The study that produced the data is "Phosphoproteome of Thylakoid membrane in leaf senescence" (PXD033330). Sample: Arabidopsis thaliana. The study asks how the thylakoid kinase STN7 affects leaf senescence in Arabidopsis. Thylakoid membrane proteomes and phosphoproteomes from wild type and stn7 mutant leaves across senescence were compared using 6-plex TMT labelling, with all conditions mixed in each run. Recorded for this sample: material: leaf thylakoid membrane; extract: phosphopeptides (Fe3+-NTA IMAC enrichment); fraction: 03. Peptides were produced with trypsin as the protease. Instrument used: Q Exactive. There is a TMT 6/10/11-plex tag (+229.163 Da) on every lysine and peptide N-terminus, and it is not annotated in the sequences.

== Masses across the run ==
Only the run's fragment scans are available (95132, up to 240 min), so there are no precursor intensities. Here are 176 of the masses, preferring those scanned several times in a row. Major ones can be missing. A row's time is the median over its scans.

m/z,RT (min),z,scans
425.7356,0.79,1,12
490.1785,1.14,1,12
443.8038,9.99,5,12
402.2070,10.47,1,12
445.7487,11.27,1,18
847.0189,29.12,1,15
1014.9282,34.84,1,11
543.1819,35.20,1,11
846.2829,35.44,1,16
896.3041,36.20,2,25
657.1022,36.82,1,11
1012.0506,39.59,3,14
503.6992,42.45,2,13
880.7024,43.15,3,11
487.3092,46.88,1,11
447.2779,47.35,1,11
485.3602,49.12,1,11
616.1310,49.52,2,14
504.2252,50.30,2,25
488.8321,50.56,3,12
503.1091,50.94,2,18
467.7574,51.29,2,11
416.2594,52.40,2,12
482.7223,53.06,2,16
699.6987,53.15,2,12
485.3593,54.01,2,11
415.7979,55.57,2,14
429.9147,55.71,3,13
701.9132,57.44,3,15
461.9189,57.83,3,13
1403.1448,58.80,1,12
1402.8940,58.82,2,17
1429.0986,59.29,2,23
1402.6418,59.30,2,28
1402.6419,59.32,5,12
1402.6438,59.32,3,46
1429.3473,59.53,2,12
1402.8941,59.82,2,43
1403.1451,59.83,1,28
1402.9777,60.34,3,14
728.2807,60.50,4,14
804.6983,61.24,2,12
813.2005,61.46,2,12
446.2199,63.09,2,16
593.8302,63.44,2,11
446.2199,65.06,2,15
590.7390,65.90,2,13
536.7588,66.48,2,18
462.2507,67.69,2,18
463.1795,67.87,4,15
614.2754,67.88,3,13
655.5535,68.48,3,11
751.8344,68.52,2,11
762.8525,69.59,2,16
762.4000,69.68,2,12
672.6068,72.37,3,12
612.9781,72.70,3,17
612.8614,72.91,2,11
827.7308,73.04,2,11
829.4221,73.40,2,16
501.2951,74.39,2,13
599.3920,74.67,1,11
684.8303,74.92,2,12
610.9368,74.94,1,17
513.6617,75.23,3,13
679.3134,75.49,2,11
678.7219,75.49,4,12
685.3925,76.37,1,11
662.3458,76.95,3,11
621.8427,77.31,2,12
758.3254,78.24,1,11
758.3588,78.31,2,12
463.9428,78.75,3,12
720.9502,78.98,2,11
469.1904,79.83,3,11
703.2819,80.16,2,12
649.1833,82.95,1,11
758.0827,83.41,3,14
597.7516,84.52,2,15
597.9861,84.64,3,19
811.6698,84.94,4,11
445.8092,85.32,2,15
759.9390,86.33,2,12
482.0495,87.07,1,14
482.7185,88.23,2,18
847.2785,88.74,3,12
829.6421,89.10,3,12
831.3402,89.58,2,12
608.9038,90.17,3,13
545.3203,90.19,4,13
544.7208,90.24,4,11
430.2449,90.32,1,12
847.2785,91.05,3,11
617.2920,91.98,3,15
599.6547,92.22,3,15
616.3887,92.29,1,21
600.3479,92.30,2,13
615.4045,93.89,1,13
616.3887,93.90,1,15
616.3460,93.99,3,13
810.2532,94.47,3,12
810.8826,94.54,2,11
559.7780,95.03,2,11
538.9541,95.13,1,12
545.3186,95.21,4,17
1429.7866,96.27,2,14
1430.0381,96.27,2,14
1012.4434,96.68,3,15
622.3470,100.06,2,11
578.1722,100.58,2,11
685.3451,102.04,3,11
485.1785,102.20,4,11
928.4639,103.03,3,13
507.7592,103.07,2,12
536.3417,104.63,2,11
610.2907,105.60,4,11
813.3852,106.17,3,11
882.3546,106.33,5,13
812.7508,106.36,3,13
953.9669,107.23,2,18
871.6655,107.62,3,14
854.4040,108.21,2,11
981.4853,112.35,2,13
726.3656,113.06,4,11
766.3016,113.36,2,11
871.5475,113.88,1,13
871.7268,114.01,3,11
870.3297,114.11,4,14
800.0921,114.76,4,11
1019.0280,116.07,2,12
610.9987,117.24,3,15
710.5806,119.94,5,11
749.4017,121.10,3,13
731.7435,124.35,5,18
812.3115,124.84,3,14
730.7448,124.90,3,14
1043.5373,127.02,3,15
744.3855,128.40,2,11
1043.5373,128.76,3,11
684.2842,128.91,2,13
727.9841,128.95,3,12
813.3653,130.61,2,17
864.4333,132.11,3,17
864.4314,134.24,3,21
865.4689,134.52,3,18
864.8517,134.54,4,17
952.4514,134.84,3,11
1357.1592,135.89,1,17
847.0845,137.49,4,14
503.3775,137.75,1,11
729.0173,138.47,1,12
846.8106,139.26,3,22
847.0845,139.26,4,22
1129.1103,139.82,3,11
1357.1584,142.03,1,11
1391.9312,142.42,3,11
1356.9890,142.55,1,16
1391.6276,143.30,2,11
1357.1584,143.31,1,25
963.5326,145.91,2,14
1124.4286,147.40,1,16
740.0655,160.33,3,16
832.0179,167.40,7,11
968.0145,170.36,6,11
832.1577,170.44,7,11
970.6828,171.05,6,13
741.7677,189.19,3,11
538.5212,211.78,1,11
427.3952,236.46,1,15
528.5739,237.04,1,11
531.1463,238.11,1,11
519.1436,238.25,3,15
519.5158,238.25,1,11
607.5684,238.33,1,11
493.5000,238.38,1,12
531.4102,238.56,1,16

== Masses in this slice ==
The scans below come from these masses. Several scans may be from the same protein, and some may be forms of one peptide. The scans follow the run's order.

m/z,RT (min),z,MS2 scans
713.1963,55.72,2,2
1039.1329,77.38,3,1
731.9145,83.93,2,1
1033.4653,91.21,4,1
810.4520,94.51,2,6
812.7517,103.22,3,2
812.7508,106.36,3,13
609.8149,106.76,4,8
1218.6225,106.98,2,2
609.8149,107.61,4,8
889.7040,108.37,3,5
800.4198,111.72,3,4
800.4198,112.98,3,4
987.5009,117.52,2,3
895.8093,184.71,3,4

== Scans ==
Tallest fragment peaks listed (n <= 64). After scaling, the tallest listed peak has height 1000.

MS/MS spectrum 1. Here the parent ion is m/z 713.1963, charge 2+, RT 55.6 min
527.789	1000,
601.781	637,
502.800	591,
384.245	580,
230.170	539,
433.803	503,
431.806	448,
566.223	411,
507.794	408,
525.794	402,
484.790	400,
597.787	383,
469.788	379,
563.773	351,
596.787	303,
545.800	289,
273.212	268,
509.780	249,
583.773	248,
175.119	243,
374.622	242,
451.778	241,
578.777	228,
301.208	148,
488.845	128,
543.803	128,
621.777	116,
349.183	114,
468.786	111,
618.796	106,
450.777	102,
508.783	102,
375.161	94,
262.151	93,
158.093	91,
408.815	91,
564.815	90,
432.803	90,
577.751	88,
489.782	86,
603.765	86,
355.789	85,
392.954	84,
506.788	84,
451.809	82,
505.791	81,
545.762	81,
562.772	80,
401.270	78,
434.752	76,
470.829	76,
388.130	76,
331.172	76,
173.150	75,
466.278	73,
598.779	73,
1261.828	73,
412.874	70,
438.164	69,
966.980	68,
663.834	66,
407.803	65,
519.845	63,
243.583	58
Putative IDs: no reliable match

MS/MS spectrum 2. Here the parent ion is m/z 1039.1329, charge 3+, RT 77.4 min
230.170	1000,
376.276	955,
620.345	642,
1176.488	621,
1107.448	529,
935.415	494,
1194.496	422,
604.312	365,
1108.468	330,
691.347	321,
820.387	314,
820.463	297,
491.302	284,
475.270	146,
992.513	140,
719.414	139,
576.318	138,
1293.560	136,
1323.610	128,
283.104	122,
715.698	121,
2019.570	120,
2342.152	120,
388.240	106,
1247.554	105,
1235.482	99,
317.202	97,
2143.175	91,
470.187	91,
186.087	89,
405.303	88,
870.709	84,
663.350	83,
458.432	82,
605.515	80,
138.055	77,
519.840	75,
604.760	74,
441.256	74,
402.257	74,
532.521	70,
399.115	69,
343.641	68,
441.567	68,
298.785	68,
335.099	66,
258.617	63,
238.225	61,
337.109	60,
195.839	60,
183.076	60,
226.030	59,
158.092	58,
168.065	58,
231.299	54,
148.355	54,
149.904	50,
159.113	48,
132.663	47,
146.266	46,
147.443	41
Putative IDs: {"SASESEDGDSVEANNASEDGDTVEDK": "99%"}
Interpreted peaks:
ion	m/z
internal-AN-28	158.092
internal-AN	186.087
tag ion	230.170
b1	317.202
y1	376.276
b2	388.240
b3	475.270
y2	491.302
a4	576.318
b4	604.312
y3	620.345
a5	663.350
b5	691.347
y4	719.414
b6	820.387
y5	820.463
b7	935.415
y7	992.513
b10-18	1176.488
b10	1194.496
b11	1293.560
y10	1323.610

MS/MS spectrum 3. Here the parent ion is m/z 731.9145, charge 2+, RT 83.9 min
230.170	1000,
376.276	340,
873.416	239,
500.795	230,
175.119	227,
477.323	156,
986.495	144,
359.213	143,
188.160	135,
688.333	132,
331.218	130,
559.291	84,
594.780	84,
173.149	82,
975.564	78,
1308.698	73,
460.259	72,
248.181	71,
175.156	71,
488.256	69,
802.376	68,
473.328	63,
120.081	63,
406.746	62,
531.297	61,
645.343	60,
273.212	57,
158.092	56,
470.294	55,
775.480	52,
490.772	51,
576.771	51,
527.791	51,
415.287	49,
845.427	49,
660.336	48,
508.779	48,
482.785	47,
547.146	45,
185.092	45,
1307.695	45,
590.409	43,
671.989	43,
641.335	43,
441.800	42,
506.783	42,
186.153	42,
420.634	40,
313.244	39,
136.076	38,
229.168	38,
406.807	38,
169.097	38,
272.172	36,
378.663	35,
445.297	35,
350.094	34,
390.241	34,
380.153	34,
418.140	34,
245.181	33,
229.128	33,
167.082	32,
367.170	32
Putative IDs: {"EEAENAITK": "99%"}
Interpreted peaks:
ion	m/z
tag ion	230.170
a1	331.218
b1	359.213
y1	376.276
a2	460.259
y2	477.323
b2	488.256
a3	531.297
b3	559.291
y3	590.409
a4	660.336
b4	688.333
y5	775.480
b5	802.376
b6	873.416
y7	975.564
b7	986.495

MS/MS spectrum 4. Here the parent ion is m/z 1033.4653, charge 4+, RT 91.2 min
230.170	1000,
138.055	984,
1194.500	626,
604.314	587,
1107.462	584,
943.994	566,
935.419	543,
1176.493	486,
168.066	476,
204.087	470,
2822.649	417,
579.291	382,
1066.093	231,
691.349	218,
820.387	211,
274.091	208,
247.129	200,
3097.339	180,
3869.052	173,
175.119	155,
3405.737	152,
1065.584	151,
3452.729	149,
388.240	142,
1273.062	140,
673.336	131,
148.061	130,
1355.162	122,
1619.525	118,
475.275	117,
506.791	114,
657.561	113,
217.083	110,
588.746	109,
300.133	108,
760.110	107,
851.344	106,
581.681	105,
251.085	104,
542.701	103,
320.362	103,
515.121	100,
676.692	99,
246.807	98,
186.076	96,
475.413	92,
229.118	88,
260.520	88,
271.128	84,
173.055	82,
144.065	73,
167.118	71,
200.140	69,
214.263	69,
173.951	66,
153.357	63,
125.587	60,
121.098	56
Compared with scan 2, the neutral mass is about 1015.46 Da heavier. Shared peaks include that scan's b2, b3, b4, b5, b6, b7 and b10.
Putative IDs: {"SASESEDGDSVEANNASEDGDTVEDKNTSEENIVE": "90%"}
Interpreted peaks:
ion	m/z
y1	148.061
y2-18	229.118
tag ion	230.170
y2	247.129
internal-ANN	300.133
b2	388.240
b3	475.275
b4	604.314
b5-18	673.336
b5	691.349
b6	820.387
b7	935.419
b9	1107.462
b10-18	1176.493
b10	1194.500
b26	3097.339

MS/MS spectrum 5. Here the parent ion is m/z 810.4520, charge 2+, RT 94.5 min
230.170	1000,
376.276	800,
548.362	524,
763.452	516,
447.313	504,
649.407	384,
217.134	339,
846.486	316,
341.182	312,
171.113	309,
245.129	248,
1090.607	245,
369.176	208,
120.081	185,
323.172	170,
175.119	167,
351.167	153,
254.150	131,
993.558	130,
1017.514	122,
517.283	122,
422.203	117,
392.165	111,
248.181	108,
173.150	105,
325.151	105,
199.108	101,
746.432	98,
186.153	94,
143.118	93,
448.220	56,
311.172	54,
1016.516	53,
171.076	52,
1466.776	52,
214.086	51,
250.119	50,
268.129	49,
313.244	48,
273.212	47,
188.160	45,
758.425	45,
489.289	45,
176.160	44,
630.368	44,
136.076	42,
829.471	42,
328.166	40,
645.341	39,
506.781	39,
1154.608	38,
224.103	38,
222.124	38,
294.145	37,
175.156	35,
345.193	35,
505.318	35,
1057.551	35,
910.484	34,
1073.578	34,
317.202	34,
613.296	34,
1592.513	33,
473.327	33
Putative IDs: {"TGELQEEVEK": "90%"}
Interpreted peaks:
ion	m/z
tag ion	230.170
y1	376.276
a3	489.289
y2	505.318
b3	517.283
b4	630.368
y9^2	645.341
b5	758.425
b7	1016.516

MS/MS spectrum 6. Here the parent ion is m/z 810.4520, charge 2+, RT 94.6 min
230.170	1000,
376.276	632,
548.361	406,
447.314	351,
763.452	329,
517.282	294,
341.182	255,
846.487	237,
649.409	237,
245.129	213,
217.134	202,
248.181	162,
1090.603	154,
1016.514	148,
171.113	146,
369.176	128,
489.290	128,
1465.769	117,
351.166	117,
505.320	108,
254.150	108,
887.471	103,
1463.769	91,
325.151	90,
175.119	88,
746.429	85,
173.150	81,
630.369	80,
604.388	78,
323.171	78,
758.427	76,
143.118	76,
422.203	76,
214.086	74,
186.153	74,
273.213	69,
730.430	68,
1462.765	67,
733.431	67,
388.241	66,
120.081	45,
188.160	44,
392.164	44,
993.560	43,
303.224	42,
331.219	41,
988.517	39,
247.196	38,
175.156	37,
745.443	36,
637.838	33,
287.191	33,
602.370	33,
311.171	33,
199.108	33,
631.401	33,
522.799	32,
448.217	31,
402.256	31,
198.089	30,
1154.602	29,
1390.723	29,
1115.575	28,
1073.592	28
The same precursor as scan 5 and at about the same time. Shared peaks include that scan's b3, b4, b5, b7, y1 and y2.
Putative IDs: {"TGELQEEVEK": "99%"}
Interpreted peaks:
ion	m/z
tag ion	230.170
a1	303.224
b1	331.219
y1	376.276
b2	388.241
a3	489.290
y2	505.320
b3	517.282
a4	602.370
y3	604.388
b4	630.369
a5	730.430
y4	733.431
b5	758.427
b6	887.471
a7	988.517
b7	1016.514
b8	1115.575

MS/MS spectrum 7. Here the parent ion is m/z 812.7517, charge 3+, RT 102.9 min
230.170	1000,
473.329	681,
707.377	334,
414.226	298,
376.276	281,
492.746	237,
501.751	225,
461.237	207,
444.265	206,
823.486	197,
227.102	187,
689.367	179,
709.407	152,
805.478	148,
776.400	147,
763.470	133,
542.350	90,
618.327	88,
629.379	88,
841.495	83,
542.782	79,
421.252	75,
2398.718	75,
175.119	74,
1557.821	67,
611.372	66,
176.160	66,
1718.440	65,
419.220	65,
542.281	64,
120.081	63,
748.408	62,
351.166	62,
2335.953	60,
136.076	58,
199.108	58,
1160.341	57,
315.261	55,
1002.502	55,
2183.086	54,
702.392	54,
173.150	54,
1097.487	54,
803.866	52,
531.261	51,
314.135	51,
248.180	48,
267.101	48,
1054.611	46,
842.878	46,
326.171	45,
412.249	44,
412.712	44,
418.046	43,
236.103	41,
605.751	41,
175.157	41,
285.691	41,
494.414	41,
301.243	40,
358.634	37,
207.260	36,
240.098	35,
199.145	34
Putative IDs: {"VDSSASPEVVSDLPPSS[Phospho]PK": "90%", "VDSSASPEVVSDLPPS[Phospho]SPK": "5%"}
Positional isomers that this scan does not fully resolve.
Interpreted peaks for the leading candidate:
ion	m/z
tag ion	230.170
a1	301.243
internal-SPE	314.135
internal-PEV	326.171
y1	376.276
y6-98^2	412.249
y5^2	412.712
b2	444.265
y6^2	461.237
y2	473.329
y3-98	542.350
b4	618.327
y4-98	629.379
b5	689.367
a6	748.408
b6	776.400
y6-98	823.486
b8	1002.502

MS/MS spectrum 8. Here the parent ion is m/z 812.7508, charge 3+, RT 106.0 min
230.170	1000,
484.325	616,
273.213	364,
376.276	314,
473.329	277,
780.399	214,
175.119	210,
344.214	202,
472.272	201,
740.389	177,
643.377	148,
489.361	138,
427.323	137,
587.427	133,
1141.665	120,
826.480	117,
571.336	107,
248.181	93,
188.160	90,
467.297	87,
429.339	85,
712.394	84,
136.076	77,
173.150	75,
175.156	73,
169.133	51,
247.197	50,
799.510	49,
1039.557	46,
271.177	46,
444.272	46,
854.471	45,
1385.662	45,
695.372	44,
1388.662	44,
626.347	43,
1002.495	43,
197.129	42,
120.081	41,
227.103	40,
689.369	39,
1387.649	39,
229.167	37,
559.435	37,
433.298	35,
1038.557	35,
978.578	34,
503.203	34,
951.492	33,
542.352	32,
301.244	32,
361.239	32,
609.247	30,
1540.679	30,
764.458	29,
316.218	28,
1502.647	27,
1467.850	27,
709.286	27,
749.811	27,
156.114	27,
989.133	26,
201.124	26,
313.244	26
Same precursor as scan 7, but 3 min later. Shared peaks include scan 7's b5, b8, y1 and y2.
Putative IDs: {"VDSSASPEVVSDLPPSS[Phospho]PK": "70%", "VDSSASPEVVSDLPPS[Phospho]SPK": "15%"}
Positional isomers that this scan does not fully resolve.
Interpreted peaks for the leading candidate:
ion	m/z
tag ion	230.170
a1	301.244
y1	376.276
y2	473.329
y3-98	542.352
b5	689.369
b8	1002.495
Further peaks fit a co-eluting peptide: KPDLNDPVLR (2+, m/z 813.00): y1 175.119, y4 484.325, b3 799.510, y7 826.480, y9 1038.557, b6 1141.665

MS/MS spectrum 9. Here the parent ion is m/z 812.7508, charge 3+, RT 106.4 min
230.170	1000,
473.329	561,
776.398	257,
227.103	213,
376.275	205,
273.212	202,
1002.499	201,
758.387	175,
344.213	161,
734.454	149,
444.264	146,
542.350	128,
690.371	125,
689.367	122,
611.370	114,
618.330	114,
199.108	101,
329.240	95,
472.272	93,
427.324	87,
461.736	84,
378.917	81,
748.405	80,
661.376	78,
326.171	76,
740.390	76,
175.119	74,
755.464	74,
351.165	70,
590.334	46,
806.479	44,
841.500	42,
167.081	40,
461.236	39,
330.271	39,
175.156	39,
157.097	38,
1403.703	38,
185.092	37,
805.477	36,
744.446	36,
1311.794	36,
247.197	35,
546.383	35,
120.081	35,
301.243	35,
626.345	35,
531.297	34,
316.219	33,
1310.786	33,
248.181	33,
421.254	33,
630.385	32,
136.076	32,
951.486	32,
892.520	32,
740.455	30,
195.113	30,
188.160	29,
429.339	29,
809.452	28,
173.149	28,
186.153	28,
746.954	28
The same precursor as scan 7, but 3 min later. A modification may sit on another residue here, which would move the fragments between the two sites. The peaks in common include scan 7's b2, b4, b5, b6, b8, y1 and y2.
Putative IDs: {"VDSSASPEVVS[Phospho]DLPPSSPK": "99%"}
Interpreted peaks:
ion	m/z
tag ion	230.170
a1	301.243
internal-PEV	326.171
b1	329.240
y1	376.275
y6^2	421.254
b2	444.264
y2	473.329
b3	531.297
y3-18	542.350
a4	590.334
b4	618.330
a5	661.376
b5	689.367
y5	744.446
a6	748.405
b6-18	758.387
b6	776.398
y6	841.500
b8	1002.499

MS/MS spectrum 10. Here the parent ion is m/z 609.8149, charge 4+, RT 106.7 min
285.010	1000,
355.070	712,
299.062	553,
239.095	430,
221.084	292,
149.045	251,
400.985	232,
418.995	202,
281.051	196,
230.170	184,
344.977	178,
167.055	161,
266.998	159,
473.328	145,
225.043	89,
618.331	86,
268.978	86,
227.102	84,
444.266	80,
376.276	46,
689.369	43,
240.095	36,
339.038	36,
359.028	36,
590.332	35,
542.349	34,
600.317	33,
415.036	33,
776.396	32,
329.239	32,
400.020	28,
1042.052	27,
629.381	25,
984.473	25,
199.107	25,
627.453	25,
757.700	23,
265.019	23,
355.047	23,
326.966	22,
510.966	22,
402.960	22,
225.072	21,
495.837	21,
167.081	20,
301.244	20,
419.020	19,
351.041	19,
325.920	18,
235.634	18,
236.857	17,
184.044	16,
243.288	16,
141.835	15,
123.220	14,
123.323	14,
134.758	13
Same neutral mass as scan 9, at another charge and at about the same time. A modification may sit on another residue here, which would move the fragments between the two sites. Shared peaks include scan 9's b1, b2, b4, b5, b6, y1 and y2.
Putative IDs: {"VDSSASPEVVSDLPPSS[Phospho]PK": "70%", "VDSSASPEVVSDLPPS[Phospho]SPK": "10%", "VDSSAS[Phospho]PEVVSDLPPSSPK": "5%"}
Positional isomers that this scan does not fully resolve.
Interpreted peaks for the leading candidate:
ion	m/z
tag ion	230.170
a1	301.244
b1	329.239
y1	376.276
b2	444.266
y2	473.328
y3-98	542.349
a4	590.332
b4-18	600.317
b4	618.331
y4-98	629.381
b5	689.369
b6	776.396

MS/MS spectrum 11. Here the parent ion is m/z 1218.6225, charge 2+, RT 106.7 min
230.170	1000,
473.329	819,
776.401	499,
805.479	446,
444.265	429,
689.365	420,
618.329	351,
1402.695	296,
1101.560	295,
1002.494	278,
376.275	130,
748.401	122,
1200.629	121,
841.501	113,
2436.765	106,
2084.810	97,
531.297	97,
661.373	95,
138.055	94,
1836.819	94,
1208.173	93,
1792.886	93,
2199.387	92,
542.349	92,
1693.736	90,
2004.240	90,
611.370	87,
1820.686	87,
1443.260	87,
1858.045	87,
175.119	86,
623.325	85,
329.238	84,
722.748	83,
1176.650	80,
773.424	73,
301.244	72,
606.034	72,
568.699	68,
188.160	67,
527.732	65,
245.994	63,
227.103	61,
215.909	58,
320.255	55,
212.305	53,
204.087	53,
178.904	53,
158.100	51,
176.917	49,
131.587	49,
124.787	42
Same neutral mass as scan 9, at another charge and at about the same time. A modification may sit on another residue here, which would move the fragments between the two sites. The peaks in common include that scan's b2, b3, b4, b5, b6, b8, y1 and y2.
Putative IDs: {"VDSSASPEVVSDLPPSS[Phospho]PK": "95%"}
Interpreted peaks:
ion	m/z
internal-PE	227.103
tag ion	230.170
a1	301.244
b1	329.238
y1	376.275
b2	444.265
y2	473.329
b3	531.297
y3-98	542.349
b4	618.329
a5	661.373
b5	689.365
a6	748.401
b6	776.401
b8	1002.494
b9	1101.560
b10	1200.629
b12	1402.695

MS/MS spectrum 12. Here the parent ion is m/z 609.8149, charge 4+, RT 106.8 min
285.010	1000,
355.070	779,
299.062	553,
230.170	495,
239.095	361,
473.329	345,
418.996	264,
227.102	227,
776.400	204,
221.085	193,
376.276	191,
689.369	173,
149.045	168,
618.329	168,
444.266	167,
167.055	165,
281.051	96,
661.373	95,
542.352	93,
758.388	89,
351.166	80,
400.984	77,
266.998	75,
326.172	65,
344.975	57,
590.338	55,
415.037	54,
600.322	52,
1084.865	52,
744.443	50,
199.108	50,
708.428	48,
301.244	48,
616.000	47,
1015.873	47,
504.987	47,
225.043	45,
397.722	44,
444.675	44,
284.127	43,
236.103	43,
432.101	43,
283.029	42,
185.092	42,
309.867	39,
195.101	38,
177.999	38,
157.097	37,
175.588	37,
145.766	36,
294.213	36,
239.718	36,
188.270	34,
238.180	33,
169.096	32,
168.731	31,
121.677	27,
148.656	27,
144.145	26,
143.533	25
The same neutral mass as scan 11, at another charge and at about the same time. A modification may sit on another residue here, which would move the fragments between the two sites. Shared peaks include that scan's b2, b4, b5, b6, y1 and y2.
Putative IDs: {"VDSSASPEVVS[Phospho]DLPPSSPK": "65%", "VDSSAS[Phospho]PEVVSDLPPSSPK": "15%"}
Positional isomers that this scan does not fully resolve.
Interpreted peaks for the leading candidate:
ion	m/z
tag ion	230.170
a1	301.244
internal-PEV	326.172
y1	376.276
b2	444.266
y2	473.329
y3-18	542.352
a4	590.338
b4-18	600.322
b4	618.329
a5	661.373
b5	689.369
y5	744.443
b6-18	758.388
b6	776.400

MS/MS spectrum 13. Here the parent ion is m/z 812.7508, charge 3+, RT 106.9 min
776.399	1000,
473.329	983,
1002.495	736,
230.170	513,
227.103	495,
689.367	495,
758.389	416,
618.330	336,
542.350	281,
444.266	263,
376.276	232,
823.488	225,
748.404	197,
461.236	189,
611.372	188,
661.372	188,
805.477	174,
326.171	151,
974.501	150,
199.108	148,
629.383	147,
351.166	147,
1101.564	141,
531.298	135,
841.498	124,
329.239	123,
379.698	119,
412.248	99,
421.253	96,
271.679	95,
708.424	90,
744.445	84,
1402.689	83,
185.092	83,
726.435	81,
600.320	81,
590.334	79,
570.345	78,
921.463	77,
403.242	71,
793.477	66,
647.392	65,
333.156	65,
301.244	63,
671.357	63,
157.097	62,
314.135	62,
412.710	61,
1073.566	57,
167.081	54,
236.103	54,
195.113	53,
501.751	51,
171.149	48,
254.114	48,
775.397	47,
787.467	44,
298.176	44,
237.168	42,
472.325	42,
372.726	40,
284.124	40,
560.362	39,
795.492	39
The same precursor as scan 9. A modification may sit on another residue here, which would move the fragments between the two sites. Recurring here: that scan's b2, b3, b4, b5, b6, b8, y1 and y2.
Putative IDs: {"VDSSASPEVVSDLPPSS[Phospho]PK": "80%", "VDSSASPEVVS[Phospho]DLPPSSPK": "20%"}
Positional isomers that this scan does not fully resolve.
Interpreted peaks for the leading candidate:
ion	m/z
internal-SP-28	157.097
internal-SP-18	167.081
internal-SP	185.092
internal-PP	195.113
internal-PE-28	199.108
internal-PE	227.103
tag ion	230.170
y2^2	237.168
y3-98^2	271.679
a1	301.244
internal-SPE	314.135
internal-PEV	326.171
b1	329.239
y1	376.276
y6-98^2	412.248
y5^2	412.710
b2	444.266
y6^2	461.236
y2	473.329
b3	531.298
y3-98	542.350
a4	590.334
b4-18	600.320
b4	618.330
y4-98	629.383
a5	661.372
b5-18	671.357
b5	689.367
y5-98	726.435
a6	748.404
b6-18	758.389
b6	776.399
y6-98	823.488
y6	921.463
a8	974.501
b8	1002.495
a9	1073.566
b9	1101.564
b12	1402.689

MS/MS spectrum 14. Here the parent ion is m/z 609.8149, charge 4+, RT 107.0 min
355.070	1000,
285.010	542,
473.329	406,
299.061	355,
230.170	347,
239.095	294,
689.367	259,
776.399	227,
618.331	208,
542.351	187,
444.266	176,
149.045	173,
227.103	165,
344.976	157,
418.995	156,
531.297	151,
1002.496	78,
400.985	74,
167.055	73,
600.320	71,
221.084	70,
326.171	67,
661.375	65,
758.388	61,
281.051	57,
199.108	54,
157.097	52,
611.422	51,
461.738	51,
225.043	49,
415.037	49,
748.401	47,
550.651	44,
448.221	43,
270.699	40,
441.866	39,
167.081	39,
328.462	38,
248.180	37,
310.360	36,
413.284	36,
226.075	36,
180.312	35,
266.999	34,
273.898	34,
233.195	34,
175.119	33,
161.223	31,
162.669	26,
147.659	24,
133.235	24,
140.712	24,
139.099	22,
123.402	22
The same neutral mass as scan 11, in a different charge state and at about the same time. Recurring here: scan 11's b2, b3, b4, b5, b6, b8 and y2.
Putative IDs: {"VDSSASPEVVSDLPPSS[Phospho]PK": "80%", "VDSSASPEVVS[Phospho]DLPPSSPK": "10%"}
Positional isomers that this scan does not fully resolve.
Interpreted peaks for the leading candidate:
ion	m/z
tag ion	230.170
internal-PEV	326.171
b2	444.266
y2	473.329
b3	531.297
y3-98	542.351
b4-18	600.320
b4	618.331
a5	661.375
b5	689.367
a6	748.401
b6-18	758.388
b6	776.399
b8	1002.496

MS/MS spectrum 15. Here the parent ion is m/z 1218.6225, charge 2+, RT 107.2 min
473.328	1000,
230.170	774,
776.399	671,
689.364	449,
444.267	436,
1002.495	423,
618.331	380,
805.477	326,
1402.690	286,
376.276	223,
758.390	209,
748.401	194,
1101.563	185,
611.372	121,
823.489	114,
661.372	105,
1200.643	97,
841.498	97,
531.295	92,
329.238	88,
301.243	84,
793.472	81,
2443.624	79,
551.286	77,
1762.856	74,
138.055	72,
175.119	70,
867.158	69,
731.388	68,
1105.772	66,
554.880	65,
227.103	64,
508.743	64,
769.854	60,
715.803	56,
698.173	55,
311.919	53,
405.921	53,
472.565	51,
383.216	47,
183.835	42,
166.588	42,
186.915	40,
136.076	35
Same precursor as scan 11. Recurring here: scan 11's b4, b5, b6, b8, b9, b12, y1 and y2.
Putative IDs: {"VDSSASPEVVSDLPPSS[Phospho]PK": "70%", "VDSSASPEVVS[Phospho]DLPPSSPK": "20%", "VDSSASPEVVSDLPPS[Phospho]SPK": "10%"}
Positional isomers that this scan does not fully resolve.
Interpreted peaks for the leading candidate:
ion	m/z
internal-PE	227.103
tag ion	230.170
a1	301.243
b1	329.238
y1	376.276
b2	444.267
y2	473.328
b3	531.295
b4	618.331
a5	661.372
b5	689.364
a6	748.401
b6-18	758.390
b6	776.399
y6-98	823.489
b8	1002.495
b9	1101.563
b12	1402.690

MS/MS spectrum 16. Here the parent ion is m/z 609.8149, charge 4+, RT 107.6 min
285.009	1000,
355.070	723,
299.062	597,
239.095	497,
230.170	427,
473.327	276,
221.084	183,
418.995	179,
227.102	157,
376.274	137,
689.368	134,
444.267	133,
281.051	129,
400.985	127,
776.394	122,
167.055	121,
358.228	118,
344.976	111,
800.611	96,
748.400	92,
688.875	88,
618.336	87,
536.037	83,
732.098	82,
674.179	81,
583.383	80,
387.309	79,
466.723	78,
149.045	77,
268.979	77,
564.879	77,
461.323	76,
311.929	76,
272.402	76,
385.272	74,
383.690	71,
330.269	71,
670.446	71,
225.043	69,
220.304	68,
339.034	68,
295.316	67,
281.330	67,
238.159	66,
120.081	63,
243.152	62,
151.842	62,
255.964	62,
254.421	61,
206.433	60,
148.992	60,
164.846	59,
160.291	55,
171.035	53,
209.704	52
Same neutral mass as scan 11, at another charge. The peaks in common include that scan's b2, b4, b5, b6, y1 and y2.
Putative IDs: {"VDSSASPEVVSDLPPSS[Phospho]PK": "55%", "VDSSASPEVVSDLPPS[Phospho]SPK": "15%", "VDSSASPEVVS[Phospho]DLPPSSPK": "15%", "VDSSAS[Phospho]PEVVSDLPPSSPK": "10%"}
Positional isomers that this scan does not fully resolve.
Interpreted peaks for the leading candidate:
ion	m/z
tag ion	230.170
y1	376.274
b2	444.267
y2	473.327
b4	618.336
b5	689.368
a6	748.400
b6	776.394

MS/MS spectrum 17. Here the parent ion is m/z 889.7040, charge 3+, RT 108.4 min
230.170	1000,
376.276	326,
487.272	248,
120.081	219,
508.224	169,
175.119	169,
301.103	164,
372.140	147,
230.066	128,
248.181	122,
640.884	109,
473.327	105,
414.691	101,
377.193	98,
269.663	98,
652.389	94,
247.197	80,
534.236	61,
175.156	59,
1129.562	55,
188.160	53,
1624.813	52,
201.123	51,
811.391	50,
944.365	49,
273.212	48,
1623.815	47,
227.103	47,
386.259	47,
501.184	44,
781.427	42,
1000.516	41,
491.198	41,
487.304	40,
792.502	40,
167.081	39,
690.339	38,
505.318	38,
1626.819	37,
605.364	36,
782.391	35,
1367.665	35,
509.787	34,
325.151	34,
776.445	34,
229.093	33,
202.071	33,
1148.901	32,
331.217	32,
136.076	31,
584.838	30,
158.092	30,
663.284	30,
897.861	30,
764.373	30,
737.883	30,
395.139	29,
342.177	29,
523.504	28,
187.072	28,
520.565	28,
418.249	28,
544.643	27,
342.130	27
Putative IDs: unknown

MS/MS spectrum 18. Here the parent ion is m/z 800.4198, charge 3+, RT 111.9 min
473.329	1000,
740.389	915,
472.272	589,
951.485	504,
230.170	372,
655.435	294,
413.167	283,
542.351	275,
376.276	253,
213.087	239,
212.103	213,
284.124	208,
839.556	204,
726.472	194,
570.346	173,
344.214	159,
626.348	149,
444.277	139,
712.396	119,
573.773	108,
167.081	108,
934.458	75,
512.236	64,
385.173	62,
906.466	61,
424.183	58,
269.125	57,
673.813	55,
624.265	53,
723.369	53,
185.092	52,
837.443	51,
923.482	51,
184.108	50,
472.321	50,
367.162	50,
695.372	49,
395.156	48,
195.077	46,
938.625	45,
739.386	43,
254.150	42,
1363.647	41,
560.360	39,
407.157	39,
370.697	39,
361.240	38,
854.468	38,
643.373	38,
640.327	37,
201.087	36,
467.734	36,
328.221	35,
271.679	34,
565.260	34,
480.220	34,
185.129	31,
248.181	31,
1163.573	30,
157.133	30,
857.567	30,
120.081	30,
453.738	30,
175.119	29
Putative IDs: {"NQPGNPNPDAEVIALS[Phospho]PK": "99%"}
Interpreted peaks:
ion	m/z
internal-IA-28	157.133
internal-NP-28	184.108
internal-PD-28	185.092
internal-IA	185.129
internal-AE	201.087
internal-NP	212.103
internal-PD	213.087
tag ion	230.170
internal-PGN	269.125
y3-98^2	271.679
internal-PDA	284.124
y4-98^2	328.221
b1	344.214
y1	376.276
internal-PDAE	413.167
internal-PNPD	424.183
a2	444.277
b2	472.272
y2	473.329
internal-PGNPN	480.220
internal-PDAEV	512.236
y3-98	542.351
internal-PNPDAE	624.265
b4	626.348
y3	640.327
y4-98	655.435
a5	712.396
b5-17	723.369
y5-98	726.472
b5	740.389
b6	837.443
y6-98	839.556
b7-17	934.458
y7-98	938.625
b7	951.485
b9	1163.573
b11	1363.647

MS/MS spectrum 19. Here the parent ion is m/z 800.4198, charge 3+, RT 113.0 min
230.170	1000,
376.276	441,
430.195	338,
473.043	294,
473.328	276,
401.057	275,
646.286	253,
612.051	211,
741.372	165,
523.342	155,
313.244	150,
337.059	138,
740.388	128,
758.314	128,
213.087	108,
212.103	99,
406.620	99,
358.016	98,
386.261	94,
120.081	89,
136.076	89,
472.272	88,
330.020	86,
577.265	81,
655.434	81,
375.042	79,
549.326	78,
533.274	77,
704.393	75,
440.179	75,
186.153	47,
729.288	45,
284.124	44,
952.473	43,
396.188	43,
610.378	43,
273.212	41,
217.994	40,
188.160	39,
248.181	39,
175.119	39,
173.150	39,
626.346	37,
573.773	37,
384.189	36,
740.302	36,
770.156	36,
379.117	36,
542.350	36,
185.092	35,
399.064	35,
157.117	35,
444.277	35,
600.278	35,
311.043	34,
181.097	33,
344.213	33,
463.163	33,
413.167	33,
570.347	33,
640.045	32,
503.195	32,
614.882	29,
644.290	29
The same precursor as scan 18. The peaks in common include scan 18's b1, b2, b4, b5, y1 and y2.
Putative IDs: {"NQPGNPNPDAEVIALS[Phospho]PK": "90%"}
Interpreted peaks:
ion	m/z
tag ion	230.170
b1	344.213
y1	376.276
a2	444.277
b2	472.272
y2	473.328
y3-98	542.350
b4	626.346
y4-98	655.434
b5	740.388

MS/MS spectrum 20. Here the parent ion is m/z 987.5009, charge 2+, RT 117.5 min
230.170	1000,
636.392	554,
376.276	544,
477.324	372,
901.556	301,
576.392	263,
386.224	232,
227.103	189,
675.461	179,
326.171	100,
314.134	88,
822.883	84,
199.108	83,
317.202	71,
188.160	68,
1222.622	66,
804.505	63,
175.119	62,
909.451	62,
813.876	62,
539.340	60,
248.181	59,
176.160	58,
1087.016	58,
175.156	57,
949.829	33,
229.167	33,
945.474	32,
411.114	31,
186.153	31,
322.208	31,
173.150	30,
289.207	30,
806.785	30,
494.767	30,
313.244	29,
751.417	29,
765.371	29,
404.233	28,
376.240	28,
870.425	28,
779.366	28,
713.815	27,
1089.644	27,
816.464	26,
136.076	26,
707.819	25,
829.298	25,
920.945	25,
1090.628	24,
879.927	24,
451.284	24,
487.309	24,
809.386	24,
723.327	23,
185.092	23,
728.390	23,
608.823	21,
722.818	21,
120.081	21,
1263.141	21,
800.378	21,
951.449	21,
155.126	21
Putative IDs: {"SSPS[Phospho]ELDVVDPYK": "80%", "SS[Phospho]PSELDVVDPYK": "15%"}
Positional isomers that this scan does not fully resolve.
Interpreted peaks for the leading candidate:
ion	m/z
imm. Y	136.076
tag ion	230.170
a1	289.207
b1	317.202
a2	376.240
y1	376.276
b2-18	386.224
b2	404.233
y2	539.340
y3	636.392
y4	751.417

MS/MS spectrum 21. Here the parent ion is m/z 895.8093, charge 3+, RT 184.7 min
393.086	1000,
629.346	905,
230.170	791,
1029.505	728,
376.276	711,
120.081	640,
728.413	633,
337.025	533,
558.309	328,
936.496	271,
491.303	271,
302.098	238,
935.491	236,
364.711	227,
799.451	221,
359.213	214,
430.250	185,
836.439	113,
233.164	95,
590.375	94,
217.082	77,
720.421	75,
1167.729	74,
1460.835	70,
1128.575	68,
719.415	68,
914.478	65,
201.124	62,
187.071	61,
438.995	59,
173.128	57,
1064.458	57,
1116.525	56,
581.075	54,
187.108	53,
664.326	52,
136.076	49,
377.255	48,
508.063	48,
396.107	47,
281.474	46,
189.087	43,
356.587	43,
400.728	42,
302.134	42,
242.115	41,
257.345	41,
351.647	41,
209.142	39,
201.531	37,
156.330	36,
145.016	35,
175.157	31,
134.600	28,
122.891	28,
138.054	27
Putative IDs: no confident match

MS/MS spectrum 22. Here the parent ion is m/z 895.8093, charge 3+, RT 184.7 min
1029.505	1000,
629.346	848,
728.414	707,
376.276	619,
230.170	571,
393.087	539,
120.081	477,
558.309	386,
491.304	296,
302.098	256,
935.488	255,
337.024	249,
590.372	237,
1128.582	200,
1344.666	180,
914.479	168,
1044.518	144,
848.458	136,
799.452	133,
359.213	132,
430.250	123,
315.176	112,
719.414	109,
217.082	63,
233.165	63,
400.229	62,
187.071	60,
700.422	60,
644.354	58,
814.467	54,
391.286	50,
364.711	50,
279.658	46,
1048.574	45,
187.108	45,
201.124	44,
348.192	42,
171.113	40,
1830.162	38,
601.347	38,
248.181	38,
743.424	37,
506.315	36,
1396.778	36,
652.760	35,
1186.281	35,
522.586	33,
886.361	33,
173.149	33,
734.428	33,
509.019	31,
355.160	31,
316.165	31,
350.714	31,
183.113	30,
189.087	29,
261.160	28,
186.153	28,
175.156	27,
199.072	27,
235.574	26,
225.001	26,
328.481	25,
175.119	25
Putative IDs: no confident match

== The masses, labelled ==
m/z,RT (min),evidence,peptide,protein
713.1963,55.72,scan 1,not assigned,-
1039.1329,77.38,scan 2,SASESEDGDSVEANNASEDGDTVEDK,RRM domain-containing protein (A0A178W0G5)
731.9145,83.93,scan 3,EEAENAITK,RRM domain-containing protein (A0A178W0G5)
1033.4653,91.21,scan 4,SASESEDGDSVEANNASEDGDTVEDKNTSEENIVE,RRM domain-containing protein (A0A178W0G5)
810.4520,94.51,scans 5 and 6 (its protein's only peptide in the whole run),TGELQEEVEK,GRXS14 (rests on one peptide)
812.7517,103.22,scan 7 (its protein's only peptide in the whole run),VDSSASPEVVSDLPPSS[Phospho]PK (site uncertain),VAD1 (rests on one peptide)
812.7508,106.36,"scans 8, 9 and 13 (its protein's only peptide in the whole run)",VDSSASPEVVS[Phospho]DLPPSSPK,VAD1 (rests on one peptide)
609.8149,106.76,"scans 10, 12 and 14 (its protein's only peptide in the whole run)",VDSSASPEVVSDLPPSS[Phospho]PK (site uncertain),VAD1 (rests on one peptide)
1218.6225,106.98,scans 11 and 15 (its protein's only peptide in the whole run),VDSSASPEVVSDLPPSS[Phospho]PK,VAD1 (rests on one peptide)
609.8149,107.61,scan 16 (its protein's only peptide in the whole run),VDSSASPEVVSDLPPSS[Phospho]PK (site uncertain),VAD1 (rests on one peptide)
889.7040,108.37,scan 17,not assigned,-
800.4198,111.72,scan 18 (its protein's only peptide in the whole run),NQPGNPNPDAEVIALS[Phospho]PK,IDD6 (rests on one peptide)
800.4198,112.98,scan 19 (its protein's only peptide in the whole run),NQPGNPNPDAEVIALS[Phospho]PK,IDD6 (rests on one peptide)
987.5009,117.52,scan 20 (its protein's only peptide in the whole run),SSPS[Phospho]ELDVVDPYK (site uncertain),NPF2.13 (rests on one peptide)
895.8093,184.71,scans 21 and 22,not assigned,-

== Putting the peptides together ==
- Scans 2, 3 and 4: 3 peptides of RRM domain-containing protein (AXX17_At2g31980, A0A178W0G5). These scans cover residues 247-255 and 274-308 of its 308 residues.